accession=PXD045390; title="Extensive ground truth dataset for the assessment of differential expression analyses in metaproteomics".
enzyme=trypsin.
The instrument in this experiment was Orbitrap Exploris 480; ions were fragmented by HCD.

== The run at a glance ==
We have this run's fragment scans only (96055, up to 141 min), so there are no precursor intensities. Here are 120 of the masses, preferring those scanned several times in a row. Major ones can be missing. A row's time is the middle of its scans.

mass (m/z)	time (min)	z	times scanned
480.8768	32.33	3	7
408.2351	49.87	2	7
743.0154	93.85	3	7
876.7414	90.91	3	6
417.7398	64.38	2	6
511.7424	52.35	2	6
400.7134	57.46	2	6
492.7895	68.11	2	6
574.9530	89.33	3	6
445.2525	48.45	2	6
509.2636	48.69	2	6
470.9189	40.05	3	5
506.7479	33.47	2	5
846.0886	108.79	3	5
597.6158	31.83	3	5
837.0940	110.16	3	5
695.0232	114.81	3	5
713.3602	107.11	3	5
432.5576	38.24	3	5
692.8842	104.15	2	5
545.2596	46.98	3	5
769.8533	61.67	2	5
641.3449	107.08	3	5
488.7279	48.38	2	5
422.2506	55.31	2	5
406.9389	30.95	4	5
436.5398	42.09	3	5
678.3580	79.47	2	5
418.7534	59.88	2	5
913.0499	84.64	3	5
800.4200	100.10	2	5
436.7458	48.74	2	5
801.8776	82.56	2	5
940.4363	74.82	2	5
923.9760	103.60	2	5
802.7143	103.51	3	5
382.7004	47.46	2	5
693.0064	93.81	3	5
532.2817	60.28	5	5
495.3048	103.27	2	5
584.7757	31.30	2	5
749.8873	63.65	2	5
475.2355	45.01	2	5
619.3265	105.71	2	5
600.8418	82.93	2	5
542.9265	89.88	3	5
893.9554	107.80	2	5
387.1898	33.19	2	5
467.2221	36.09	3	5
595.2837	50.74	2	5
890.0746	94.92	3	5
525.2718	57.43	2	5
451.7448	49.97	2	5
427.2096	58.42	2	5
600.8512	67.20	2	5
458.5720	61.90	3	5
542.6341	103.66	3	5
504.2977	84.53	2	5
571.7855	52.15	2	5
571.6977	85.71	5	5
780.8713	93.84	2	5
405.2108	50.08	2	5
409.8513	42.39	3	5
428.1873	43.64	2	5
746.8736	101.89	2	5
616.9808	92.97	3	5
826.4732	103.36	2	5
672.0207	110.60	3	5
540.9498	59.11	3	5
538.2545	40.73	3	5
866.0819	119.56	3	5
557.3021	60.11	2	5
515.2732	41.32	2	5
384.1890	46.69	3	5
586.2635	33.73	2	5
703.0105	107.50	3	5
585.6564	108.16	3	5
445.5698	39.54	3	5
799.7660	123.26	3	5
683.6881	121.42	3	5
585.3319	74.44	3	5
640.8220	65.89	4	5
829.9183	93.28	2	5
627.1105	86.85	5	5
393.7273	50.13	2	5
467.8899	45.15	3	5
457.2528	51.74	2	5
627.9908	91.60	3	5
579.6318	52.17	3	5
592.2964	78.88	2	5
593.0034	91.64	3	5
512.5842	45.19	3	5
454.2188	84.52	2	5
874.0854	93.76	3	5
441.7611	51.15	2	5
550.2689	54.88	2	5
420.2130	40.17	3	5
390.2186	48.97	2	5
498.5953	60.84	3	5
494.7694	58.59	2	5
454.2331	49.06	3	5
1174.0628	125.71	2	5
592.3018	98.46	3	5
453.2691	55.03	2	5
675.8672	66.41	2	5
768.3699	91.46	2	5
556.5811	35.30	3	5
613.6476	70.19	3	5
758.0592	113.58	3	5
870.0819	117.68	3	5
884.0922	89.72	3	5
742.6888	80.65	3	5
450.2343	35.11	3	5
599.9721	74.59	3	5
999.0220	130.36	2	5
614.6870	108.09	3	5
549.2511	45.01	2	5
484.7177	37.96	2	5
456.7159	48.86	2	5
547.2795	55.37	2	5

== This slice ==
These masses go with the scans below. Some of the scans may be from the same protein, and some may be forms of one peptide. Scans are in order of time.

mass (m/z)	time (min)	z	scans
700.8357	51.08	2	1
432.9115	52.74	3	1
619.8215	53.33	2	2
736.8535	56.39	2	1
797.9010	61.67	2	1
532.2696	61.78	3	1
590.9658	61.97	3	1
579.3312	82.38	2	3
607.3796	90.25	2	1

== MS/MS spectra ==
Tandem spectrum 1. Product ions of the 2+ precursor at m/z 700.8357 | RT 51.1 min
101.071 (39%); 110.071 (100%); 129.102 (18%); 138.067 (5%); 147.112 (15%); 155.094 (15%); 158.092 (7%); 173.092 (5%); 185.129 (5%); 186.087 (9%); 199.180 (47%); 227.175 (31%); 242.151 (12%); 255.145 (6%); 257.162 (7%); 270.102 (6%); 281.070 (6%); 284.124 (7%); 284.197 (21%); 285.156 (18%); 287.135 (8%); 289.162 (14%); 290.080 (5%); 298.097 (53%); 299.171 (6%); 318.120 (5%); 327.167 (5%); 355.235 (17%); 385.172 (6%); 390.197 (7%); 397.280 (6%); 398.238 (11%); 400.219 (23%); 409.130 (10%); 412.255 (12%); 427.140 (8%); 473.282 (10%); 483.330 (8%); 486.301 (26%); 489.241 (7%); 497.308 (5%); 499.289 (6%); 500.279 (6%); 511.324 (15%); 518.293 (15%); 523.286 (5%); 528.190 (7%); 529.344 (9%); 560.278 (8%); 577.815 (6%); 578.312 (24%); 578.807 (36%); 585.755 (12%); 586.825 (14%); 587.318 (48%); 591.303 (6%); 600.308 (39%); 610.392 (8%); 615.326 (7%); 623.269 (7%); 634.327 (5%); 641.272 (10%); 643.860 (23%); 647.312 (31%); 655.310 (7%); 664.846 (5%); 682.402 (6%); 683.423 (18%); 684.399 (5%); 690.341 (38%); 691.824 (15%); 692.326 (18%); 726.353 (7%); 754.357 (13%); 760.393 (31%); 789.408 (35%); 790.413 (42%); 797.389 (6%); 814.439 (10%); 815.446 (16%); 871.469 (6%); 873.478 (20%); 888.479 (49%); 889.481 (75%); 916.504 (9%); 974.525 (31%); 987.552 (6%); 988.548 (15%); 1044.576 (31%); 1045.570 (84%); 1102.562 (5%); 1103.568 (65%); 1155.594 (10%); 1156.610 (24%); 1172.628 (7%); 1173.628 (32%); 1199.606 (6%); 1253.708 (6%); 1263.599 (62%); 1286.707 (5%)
Suggested sequence: HC[+57.0215]ETLLSAAENR, near certain, 99%
Labelled peaks:
110.071 imm H
158.092 y1-NH3
270.102 a2
289.162 y2
298.097 b2
409.130 b3-H2O
427.140 b3
489.241 y4
528.190 b4
560.278 y5
641.272 b5
647.312 y6
691.824 precursor-H2O++
692.326 precursor-NH3++
754.357 b6
760.393 y7
873.478 y8
974.525 y9
1103.568 y10
1263.599 y11
Probable second peptide in the scan: ILQGVVVGDKNEK [z=2] - y1 147.112, b2 227.175, b3 355.235, y3 390.197, b4 412.255, b5 511.324, y4 518.293, b6 610.392, y6 690.341, y7 789.408, y8 888.479, y9 987.552, y10 1044.576, y11 1172.628

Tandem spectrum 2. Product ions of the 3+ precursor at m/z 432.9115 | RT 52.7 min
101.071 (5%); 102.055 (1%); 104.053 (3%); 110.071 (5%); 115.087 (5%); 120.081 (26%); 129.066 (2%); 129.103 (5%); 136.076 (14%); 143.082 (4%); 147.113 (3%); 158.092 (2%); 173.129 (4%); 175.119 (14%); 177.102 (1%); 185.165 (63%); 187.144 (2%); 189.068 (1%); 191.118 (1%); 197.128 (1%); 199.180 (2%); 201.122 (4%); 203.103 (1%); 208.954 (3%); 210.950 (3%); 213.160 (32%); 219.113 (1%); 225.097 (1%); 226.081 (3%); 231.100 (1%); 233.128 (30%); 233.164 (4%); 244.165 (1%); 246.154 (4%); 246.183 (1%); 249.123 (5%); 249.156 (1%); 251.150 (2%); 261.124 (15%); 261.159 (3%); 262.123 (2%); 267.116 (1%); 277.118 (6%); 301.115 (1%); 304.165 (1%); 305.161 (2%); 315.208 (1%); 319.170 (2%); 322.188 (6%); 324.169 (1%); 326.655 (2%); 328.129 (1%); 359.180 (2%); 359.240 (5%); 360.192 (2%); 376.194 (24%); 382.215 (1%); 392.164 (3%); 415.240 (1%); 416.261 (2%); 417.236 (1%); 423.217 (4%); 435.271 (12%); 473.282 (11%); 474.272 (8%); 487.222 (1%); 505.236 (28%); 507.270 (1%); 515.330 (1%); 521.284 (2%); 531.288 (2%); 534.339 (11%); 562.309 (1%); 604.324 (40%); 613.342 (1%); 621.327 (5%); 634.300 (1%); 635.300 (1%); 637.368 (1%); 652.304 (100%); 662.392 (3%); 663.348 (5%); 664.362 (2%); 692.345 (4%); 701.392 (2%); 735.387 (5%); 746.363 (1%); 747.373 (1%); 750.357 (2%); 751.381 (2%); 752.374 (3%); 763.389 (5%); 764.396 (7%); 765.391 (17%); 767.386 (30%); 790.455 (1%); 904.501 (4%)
Suggested sequence: AAIHNQGAVIFR, near certain, 99%
Labelled peaks:
101.071 imm Q
110.071 imm H
115.087 a2
120.081 imm F
143.082 b2
158.092 y1-NH3
175.119 y1
305.161 y2-NH3
322.188 y2
423.217 b9-NH3++
435.271 y3
507.270 b5
521.284 y9++
534.339 y4
613.342 y11++
662.392 y6
692.345 b7
735.387 a8
746.363 b8-NH3
763.389 b8
790.455 y7
904.501 y8

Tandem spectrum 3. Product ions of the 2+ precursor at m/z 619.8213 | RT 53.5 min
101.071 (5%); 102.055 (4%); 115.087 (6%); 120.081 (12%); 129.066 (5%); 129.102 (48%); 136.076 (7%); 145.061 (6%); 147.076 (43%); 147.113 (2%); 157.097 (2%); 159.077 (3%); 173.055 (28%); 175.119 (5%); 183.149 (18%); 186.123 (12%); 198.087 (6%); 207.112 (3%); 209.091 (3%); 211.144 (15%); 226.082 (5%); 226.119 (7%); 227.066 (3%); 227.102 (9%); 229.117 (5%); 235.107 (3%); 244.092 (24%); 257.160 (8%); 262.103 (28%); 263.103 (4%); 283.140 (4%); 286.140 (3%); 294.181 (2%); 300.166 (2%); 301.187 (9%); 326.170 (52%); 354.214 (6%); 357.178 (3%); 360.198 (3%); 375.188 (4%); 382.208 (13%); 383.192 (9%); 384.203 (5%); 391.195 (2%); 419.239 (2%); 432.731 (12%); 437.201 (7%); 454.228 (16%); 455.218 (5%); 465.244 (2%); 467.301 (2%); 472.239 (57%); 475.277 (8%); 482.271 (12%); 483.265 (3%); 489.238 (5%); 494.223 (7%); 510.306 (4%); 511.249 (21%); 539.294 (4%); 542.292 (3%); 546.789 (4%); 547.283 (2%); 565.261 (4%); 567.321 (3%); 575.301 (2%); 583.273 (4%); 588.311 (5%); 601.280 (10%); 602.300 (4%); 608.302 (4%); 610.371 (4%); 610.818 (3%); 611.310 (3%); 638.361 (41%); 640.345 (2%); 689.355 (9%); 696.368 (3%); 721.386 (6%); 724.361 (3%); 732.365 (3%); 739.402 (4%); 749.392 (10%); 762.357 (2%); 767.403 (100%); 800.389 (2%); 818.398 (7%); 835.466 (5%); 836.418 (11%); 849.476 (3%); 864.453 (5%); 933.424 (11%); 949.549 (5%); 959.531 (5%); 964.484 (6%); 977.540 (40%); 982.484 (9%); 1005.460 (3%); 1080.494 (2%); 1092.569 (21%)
Suggested sequence: AGKPQGVEPLDGA, near certain, 99%
Labelled peaks:
101.071 a2
102.055 imm E
129.066 b2
129.102 internal GV-CO
145.061 internal DG-CO
147.076 y2
157.097 internal GV
173.055 internal DG
183.149 internal PL-CO
186.123 internal GK
209.091 internal EP-H2O
211.144 internal PL
226.119 internal PQ
227.102 internal EP
229.117 internal VE
244.092 y3-H2O
257.160 b3
262.103 y3
283.140 internal PQG
286.140 internal GVE
326.170 internal VEP
354.214 b4
357.178 y4-H2O
375.188 y4
382.208 internal PQGV
383.192 internal GVEP
384.203 b8++
432.731 b9++
454.228 y5-H2O
465.244 b5-NH3
472.239 y5
482.271 b5
511.249 internal PQGVE
539.294 b6
546.789 b11++
547.283 y11-NH3++
575.301 b12++
583.273 y6-H2O
601.280 y6
608.302 internal PQGVEP
610.818 precursor-H2O++
611.310 precursor-NH3++
638.361 b7
749.392 b8-H2O
767.403 b8
864.453 b9
949.549 a10
959.531 b10-H2O
977.540 b10
982.484 y10
1092.569 b11
Probable second peptide in the scan: ASFDETVEANR [z=2] - b2 159.077, y1 175.119, y3 360.198, y4 489.238, y5 588.311, y6 689.355, y7 818.398, y8 933.424, y9 1080.494

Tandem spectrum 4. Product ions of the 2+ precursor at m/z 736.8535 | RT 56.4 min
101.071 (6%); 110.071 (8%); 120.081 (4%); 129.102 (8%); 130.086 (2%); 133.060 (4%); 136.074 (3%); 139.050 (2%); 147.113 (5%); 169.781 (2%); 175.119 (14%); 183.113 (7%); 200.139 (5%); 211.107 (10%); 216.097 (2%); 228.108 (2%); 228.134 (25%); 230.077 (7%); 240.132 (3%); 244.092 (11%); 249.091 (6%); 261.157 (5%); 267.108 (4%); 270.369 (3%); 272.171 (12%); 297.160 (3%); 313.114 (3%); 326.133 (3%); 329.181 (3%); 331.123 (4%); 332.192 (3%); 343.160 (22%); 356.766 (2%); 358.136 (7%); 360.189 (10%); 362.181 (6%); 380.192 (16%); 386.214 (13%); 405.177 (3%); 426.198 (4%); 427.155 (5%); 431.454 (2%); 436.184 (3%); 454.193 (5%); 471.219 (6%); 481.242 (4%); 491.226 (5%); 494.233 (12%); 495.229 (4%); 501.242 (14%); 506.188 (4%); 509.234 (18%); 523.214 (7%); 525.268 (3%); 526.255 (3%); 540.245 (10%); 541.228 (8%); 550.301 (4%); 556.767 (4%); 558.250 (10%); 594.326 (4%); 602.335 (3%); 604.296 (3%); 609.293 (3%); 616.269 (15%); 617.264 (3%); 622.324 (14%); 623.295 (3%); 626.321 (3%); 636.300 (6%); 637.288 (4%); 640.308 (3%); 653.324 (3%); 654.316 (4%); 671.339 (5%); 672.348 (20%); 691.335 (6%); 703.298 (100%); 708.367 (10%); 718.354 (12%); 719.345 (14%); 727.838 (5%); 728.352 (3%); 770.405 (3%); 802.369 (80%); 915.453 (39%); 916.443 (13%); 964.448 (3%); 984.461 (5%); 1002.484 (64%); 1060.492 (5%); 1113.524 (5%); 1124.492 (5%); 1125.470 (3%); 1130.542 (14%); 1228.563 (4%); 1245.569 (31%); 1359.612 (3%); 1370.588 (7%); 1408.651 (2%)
Suggested sequence: LNDQSLVSDDNPR, near certain, 99%
Labelled peaks:
101.071 imm Q
175.119 y1
200.139 a2
211.107 b2-NH3
216.097 internal QS
228.134 b2
230.077 internal ND
244.092 internal DQ
272.171 y2
313.114 internal DQS-H2O
326.133 b3-NH3
329.181 internal QSL
331.123 internal DQS
343.160 b3
358.136 internal NDQ
386.214 y3
454.193 b4-NH3
471.219 b4
501.242 y4
540.245 b5-H2O
541.228 b5-NH3
556.767 y10-H2O++
558.250 b5
616.269 y5
623.295 y11++
653.324 b6-H2O
671.339 b6
703.298 y6
727.838 precursor-H2O++
770.405 b7
802.369 y7
915.453 y8
1002.484 y9
1113.524 y10-NH3
1130.542 y10
1245.569 y11
1359.612 y12

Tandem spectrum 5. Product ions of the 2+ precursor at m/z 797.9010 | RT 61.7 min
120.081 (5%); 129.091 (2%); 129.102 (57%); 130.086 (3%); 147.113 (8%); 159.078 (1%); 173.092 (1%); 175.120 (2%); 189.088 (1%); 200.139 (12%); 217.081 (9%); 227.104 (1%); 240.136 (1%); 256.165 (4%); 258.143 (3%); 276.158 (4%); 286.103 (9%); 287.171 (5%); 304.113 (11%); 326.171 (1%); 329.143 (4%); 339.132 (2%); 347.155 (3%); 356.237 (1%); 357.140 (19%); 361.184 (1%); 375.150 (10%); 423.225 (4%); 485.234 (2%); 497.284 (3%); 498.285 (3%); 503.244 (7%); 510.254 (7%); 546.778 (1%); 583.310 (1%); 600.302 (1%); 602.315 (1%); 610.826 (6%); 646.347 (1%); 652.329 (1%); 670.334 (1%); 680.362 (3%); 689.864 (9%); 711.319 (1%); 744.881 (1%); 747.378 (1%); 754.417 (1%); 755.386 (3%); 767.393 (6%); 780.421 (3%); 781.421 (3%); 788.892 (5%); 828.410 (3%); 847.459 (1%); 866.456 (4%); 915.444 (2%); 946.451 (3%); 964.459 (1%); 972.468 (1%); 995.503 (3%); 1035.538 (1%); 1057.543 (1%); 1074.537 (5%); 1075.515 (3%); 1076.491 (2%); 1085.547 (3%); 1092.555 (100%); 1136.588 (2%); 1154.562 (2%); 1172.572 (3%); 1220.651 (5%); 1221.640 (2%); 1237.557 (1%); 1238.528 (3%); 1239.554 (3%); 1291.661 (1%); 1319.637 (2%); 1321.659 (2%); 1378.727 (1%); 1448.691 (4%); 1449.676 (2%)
Suggested sequence: TDSAKPEVSGLSFEK, near certain, 99%
Labelled peaks:
120.081 imm F
129.102 y1-H2O
130.086 y1-NH3
147.113 y1
159.078 internal SA
189.088 a2
200.139 internal AK
217.081 b2
227.104 internal PE
258.143 y2-H2O
276.158 y2
286.103 b3-H2O
287.171 internal SAK
304.113 b3
326.171 internal PEV
347.155 a4
357.140 b4-H2O
375.150 b4
423.225 y3
485.234 b5-H2O
503.244 b5
510.254 y4
546.778 y10++
583.310 internal PEVSGL
600.302 b6
602.315 y11-NH3++
610.826 y11++
646.347 y12++
680.362 y6
689.864 y13++
747.378 y14++
767.393 y7
788.892 precursor-H2O++
828.410 b8
866.456 y8
915.444 b9
972.468 b10
995.503 y9
1074.537 y10-H2O
1075.515 y10-NH3
1085.547 b11
1092.555 y10
1154.562 b12-H2O
1172.572 b12
1220.651 y11
1319.637 b13
1378.727 y13
1448.691 b14

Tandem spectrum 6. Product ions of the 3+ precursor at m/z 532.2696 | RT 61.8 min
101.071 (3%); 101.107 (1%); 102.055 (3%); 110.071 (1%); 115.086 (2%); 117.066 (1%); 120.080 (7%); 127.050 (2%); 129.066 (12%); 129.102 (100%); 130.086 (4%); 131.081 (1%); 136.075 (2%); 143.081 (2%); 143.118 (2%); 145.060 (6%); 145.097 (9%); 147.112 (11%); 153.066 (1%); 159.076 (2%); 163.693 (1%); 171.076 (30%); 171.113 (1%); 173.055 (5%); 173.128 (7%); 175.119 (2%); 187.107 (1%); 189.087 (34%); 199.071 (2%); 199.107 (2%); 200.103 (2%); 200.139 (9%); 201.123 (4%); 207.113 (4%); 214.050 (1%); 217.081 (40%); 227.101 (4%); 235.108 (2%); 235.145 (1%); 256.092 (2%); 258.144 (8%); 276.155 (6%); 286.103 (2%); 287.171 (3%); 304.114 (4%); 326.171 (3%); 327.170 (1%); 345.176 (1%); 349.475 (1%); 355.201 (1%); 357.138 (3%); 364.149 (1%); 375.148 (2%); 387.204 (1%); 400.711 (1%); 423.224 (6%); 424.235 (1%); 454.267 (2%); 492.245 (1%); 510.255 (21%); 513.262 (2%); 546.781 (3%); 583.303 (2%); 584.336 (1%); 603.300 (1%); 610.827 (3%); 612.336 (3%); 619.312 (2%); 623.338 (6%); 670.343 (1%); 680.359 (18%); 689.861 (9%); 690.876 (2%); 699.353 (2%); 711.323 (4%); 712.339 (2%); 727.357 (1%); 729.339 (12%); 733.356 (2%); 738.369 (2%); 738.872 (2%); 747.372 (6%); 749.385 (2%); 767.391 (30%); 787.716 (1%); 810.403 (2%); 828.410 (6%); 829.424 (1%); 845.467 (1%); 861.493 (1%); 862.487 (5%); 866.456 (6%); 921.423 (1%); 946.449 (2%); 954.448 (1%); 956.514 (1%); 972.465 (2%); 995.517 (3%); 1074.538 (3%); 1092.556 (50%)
Same neutral mass as scan 5, at another charge and at about the same time. Recurring here: that scan's y6, y7, y8, y10, y10++, y11++, y13++ and y14++.
Suggested sequence: TDSAKPEVSGLSFEK, near certain, 99%
Labelled peaks:
101.107 imm K
102.055 imm E
117.066 internal SG-CO
120.080 imm F
127.050 internal SG-H2O
129.102 y1-H2O
130.086 y1-NH3
131.081 internal SA-CO
143.118 internal GL-CO
145.060 internal SG
147.112 y1
159.076 internal SA
171.113 internal GL
173.128 internal LS-CO
187.107 internal VS
189.087 a2
199.071 b2-H2O
199.107 internal PE-CO
200.139 internal AK
201.123 internal LS
207.113 internal SF-CO
217.081 b2
227.101 internal PE
235.108 internal SF
258.144 y2-H2O
276.155 y2
286.103 b3-H2O
287.171 internal SAK
304.114 b3
326.171 internal PEV
345.176 internal SGLS
357.138 b4-H2O
364.149 internal SFE
375.148 b4
423.224 y3
454.267 internal KPEV
492.245 y4-H2O
510.255 y4
546.781 y10++
583.303 internal PEVSGL
610.827 y11++
623.338 y5
680.359 y6
689.861 y13++
711.323 b7-H2O
729.339 b7
738.369 y14-H2O++
738.872 y14-H2O++ isotope
747.372 y14++
749.385 y7-H2O
767.391 y7
810.403 b8-H2O
828.410 b8
866.456 y8
954.448 b10-H2O
972.465 b10
1074.538 y10-H2O
1092.556 y10

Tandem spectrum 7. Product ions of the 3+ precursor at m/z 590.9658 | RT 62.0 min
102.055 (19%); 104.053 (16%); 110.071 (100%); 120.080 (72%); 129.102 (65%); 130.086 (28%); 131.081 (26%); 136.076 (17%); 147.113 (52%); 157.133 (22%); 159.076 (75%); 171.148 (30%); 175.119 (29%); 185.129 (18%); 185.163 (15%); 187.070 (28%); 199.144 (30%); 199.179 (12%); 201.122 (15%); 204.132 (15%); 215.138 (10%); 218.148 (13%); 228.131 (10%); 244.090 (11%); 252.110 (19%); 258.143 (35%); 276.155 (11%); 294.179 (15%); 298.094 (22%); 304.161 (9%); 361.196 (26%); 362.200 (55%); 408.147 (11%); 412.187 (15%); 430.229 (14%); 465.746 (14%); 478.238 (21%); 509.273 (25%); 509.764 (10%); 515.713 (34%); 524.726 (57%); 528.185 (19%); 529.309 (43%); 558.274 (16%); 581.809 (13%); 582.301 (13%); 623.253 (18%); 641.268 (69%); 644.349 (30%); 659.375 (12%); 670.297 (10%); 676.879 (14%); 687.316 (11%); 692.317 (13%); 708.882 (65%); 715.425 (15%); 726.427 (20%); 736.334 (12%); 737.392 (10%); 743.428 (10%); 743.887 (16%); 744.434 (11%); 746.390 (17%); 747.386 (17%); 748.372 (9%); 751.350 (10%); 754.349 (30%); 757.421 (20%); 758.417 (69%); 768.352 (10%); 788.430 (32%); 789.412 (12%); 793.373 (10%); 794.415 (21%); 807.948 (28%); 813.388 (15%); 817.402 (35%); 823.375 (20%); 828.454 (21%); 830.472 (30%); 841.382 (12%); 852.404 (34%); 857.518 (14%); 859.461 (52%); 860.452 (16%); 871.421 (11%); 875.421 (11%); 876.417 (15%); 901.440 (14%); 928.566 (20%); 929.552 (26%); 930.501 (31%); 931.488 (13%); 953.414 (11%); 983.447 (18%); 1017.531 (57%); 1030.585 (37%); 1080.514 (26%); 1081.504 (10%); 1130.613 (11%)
Against scan 1, the neutral mass is about 370.22 Da heavier. Shared peaks include scan 1's b2, b4, b5 and b6. Shifted by that mass: scan 1's y2 to 659.375 (y5 here), y4 to 859.461 (y7 here), y5 to 930.501 (y8 here), y6 to 1017.531 (y9 here), y7 to 1130.613 (y10 here).
Suggested sequence: HC[+57.0215]ETLLSAAENRIEK, near certain, 99%
Labelled peaks:
102.055 imm E
110.071 imm H
129.102 y1-H2O
130.086 y1-NH3
147.113 y1
258.143 y2-H2O
276.155 y2
298.094 b2
412.187 b7-H2O++
430.229 y7++
465.746 y8++
509.273 y9++
528.185 b4
623.253 b5-H2O
641.268 b5
659.375 y5
736.334 b6-H2O
737.392 y13++
748.372 b13++
754.349 b6
788.430 y6
813.388 a7
817.402 y14++
823.375 b7-H2O
841.382 b7
859.461 y7
930.501 y8
983.447 b9
1017.531 y9
1130.613 y10

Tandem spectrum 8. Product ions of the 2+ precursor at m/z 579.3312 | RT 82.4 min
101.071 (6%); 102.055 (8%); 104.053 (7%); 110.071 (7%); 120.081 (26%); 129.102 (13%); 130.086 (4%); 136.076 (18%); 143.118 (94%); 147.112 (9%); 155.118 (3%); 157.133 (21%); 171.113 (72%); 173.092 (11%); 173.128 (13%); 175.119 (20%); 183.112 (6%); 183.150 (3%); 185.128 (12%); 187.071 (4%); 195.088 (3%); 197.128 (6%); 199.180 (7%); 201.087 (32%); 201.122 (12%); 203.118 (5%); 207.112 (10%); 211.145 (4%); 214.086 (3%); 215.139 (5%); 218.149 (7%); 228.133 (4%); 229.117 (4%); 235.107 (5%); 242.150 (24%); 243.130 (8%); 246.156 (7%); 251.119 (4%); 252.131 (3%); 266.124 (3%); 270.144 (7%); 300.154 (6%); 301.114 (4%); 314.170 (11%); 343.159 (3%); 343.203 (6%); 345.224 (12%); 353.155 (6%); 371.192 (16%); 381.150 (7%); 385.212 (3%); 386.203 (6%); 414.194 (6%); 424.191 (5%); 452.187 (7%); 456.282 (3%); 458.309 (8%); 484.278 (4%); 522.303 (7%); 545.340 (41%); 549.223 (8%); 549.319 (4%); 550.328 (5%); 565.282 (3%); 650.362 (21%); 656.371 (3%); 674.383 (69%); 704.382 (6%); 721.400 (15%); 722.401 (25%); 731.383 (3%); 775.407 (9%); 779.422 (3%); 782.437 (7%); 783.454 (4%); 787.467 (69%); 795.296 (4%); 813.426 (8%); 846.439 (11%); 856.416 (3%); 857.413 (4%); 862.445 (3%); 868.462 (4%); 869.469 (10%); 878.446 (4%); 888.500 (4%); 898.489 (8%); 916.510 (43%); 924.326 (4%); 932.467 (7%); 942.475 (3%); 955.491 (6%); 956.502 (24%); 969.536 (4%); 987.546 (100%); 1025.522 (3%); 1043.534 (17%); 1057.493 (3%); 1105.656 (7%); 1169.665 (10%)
Suggested sequence: AVAELESIVAR, near certain, 99%
Labelled peaks:
102.055 imm E
143.118 a2
171.113 b2
173.092 internal AE-CO
173.128 internal SI-CO
175.119 y1
183.112 internal SI-H2O
201.087 internal AE
201.122 internal SI
242.150 b3
246.156 y2
300.154 internal VAE
314.170 internal AEL
345.224 y3
371.192 b4
456.282 a5
458.309 y4
484.278 b5
545.340 y5
656.371 y6-H2O
674.383 y6
787.467 y7
916.510 y8
969.536 y9-H2O
987.546 y9
Probable second peptide in the scan: HGAPADMDEYQSFLR [z=3] - b2 195.088, b3 266.124, y4 522.303, y5 650.362, y6 813.426, y8 1057.493

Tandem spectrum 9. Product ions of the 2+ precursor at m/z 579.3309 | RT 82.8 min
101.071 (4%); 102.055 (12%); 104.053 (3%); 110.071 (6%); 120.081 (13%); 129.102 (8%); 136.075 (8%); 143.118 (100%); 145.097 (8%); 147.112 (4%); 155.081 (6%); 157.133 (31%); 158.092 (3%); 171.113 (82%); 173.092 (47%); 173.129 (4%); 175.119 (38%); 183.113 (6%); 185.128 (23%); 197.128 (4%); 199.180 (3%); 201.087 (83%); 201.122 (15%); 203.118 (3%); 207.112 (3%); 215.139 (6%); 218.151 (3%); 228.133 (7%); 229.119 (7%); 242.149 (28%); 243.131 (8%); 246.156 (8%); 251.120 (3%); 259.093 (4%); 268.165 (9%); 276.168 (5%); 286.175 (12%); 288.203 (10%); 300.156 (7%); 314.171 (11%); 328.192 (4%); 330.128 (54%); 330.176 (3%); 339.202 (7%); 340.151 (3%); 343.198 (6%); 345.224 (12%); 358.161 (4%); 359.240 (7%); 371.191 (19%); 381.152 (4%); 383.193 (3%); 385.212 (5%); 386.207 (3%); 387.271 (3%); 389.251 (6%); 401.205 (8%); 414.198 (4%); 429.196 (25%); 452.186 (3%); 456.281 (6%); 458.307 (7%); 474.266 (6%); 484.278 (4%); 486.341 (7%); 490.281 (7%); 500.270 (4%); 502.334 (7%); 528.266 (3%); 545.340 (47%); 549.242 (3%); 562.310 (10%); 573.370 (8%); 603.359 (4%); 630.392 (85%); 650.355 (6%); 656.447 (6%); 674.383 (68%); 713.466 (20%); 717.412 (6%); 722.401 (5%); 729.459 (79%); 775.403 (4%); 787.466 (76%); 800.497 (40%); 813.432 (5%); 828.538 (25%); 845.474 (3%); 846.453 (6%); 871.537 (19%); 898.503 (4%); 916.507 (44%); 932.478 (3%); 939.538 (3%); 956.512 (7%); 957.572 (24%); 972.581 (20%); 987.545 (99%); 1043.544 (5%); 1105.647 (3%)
The same precursor as scan 8 and at about the same time. The peaks in common include scan 8's y2, y3, y4, y5, y6, y7, y8 and y9.
Suggested sequence: AVAELESIVAR, near certain, 99%
Labelled peaks:
102.055 imm E
143.118 a2
158.092 y1-NH3
171.113 b2
173.092 internal AE-CO
173.129 internal SI-CO
175.119 y1
183.113 internal SI-H2O
201.087 internal AE
201.122 internal SI
215.139 internal EL-CO
242.149 b3
243.131 internal EL
246.156 y2
300.156 internal VAE
314.171 internal AEL
343.198 a4
345.224 y3
371.191 b4
456.281 a5
458.307 y4
484.278 b5
545.340 y5
674.383 y6
787.466 y7
813.432 b8
898.503 y8-H2O
916.507 y8
987.545 y9
Probable second peptide in the scan: ALTASGGIVVLR [z=2] - b2 185.128, b3 286.175, y2 288.203, y3 387.271, y4 486.341, y6 656.447, y7 713.466, y8 800.497, y9 871.537, y10 972.581

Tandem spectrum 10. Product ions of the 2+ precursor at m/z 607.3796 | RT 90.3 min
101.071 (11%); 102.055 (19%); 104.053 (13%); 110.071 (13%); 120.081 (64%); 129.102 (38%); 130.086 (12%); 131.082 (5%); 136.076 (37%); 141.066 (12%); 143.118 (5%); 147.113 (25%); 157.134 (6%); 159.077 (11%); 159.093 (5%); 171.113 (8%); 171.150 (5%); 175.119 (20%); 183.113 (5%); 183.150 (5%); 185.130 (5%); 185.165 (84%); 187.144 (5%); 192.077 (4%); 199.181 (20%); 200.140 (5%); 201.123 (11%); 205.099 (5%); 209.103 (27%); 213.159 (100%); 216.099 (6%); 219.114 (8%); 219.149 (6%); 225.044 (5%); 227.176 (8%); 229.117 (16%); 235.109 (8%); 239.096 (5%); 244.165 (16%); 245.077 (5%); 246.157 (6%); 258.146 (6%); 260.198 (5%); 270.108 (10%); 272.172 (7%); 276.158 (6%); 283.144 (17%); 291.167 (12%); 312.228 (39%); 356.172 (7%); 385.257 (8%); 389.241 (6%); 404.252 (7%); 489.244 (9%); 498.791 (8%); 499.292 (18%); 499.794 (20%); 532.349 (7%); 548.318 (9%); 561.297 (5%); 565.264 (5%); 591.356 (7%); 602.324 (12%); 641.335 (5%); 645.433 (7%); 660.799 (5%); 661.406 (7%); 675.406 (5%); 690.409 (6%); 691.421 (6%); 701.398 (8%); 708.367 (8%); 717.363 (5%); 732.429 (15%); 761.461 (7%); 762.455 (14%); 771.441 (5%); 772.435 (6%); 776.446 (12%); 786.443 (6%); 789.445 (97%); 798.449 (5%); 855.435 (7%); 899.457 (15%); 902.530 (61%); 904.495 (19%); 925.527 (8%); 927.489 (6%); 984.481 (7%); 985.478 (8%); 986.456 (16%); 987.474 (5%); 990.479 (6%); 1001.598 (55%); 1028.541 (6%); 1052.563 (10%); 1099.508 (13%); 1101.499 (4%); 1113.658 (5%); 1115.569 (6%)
Suggested sequence: IVVIGGTGLIGSK, near certain, 99%
Labelled peaks:
129.102 y1-H2O
130.086 y1-NH3
147.113 y1
185.165 a2
213.159 b2
216.099 internal GGT
258.146 internal IGS
291.167 y3
312.228 b3
404.252 y4
675.406 y7
732.429 y8
771.441 y9-H2O
789.445 y9
902.530 y10
1001.598 y11

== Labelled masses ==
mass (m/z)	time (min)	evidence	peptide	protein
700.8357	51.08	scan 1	HC[+57.0215]ETLLSAAENR	xseB
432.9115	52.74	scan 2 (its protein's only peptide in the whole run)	AAIHNQGAVIFR	Conserved hypothetical exported protein (Q1MIN8) (rests on one peptide)
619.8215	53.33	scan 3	AGKPQGVEPLDGA	xseB
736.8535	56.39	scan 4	LNDQSLVSDDNPR	NAD(P)-binding domain-containing protein (Q1MEB2)
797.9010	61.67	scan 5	TDSAKPEVSGLSFEK	xseB
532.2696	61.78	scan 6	TDSAKPEVSGLSFEK	xseB
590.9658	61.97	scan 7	HC[+57.0215]ETLLSAAENRIEK	xseB
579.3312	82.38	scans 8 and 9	AVAELESIVAR	xseB
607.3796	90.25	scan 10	IVVIGGTGLIGSK	NAD(P)-binding domain-containing protein (Q1MEB2)

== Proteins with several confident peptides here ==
- Scans 1, 3, 5, 6, 7, 8 and 9: 5 peptides of Exodeoxyribonuclease 7 small subunit (xseB, B5ZS73, Rhizobium leguminosarum). These scans cover residues 2-27, 51-65 and 71-83 of its 83 residues.
- Scans 4 and 10: 2 peptides of NAD(P)-binding domain-containing protein (RL3227, Q1MEB2, Rhizobium johnstonii). These scans cover residues 3-15 and 222-234 of its 251 residues.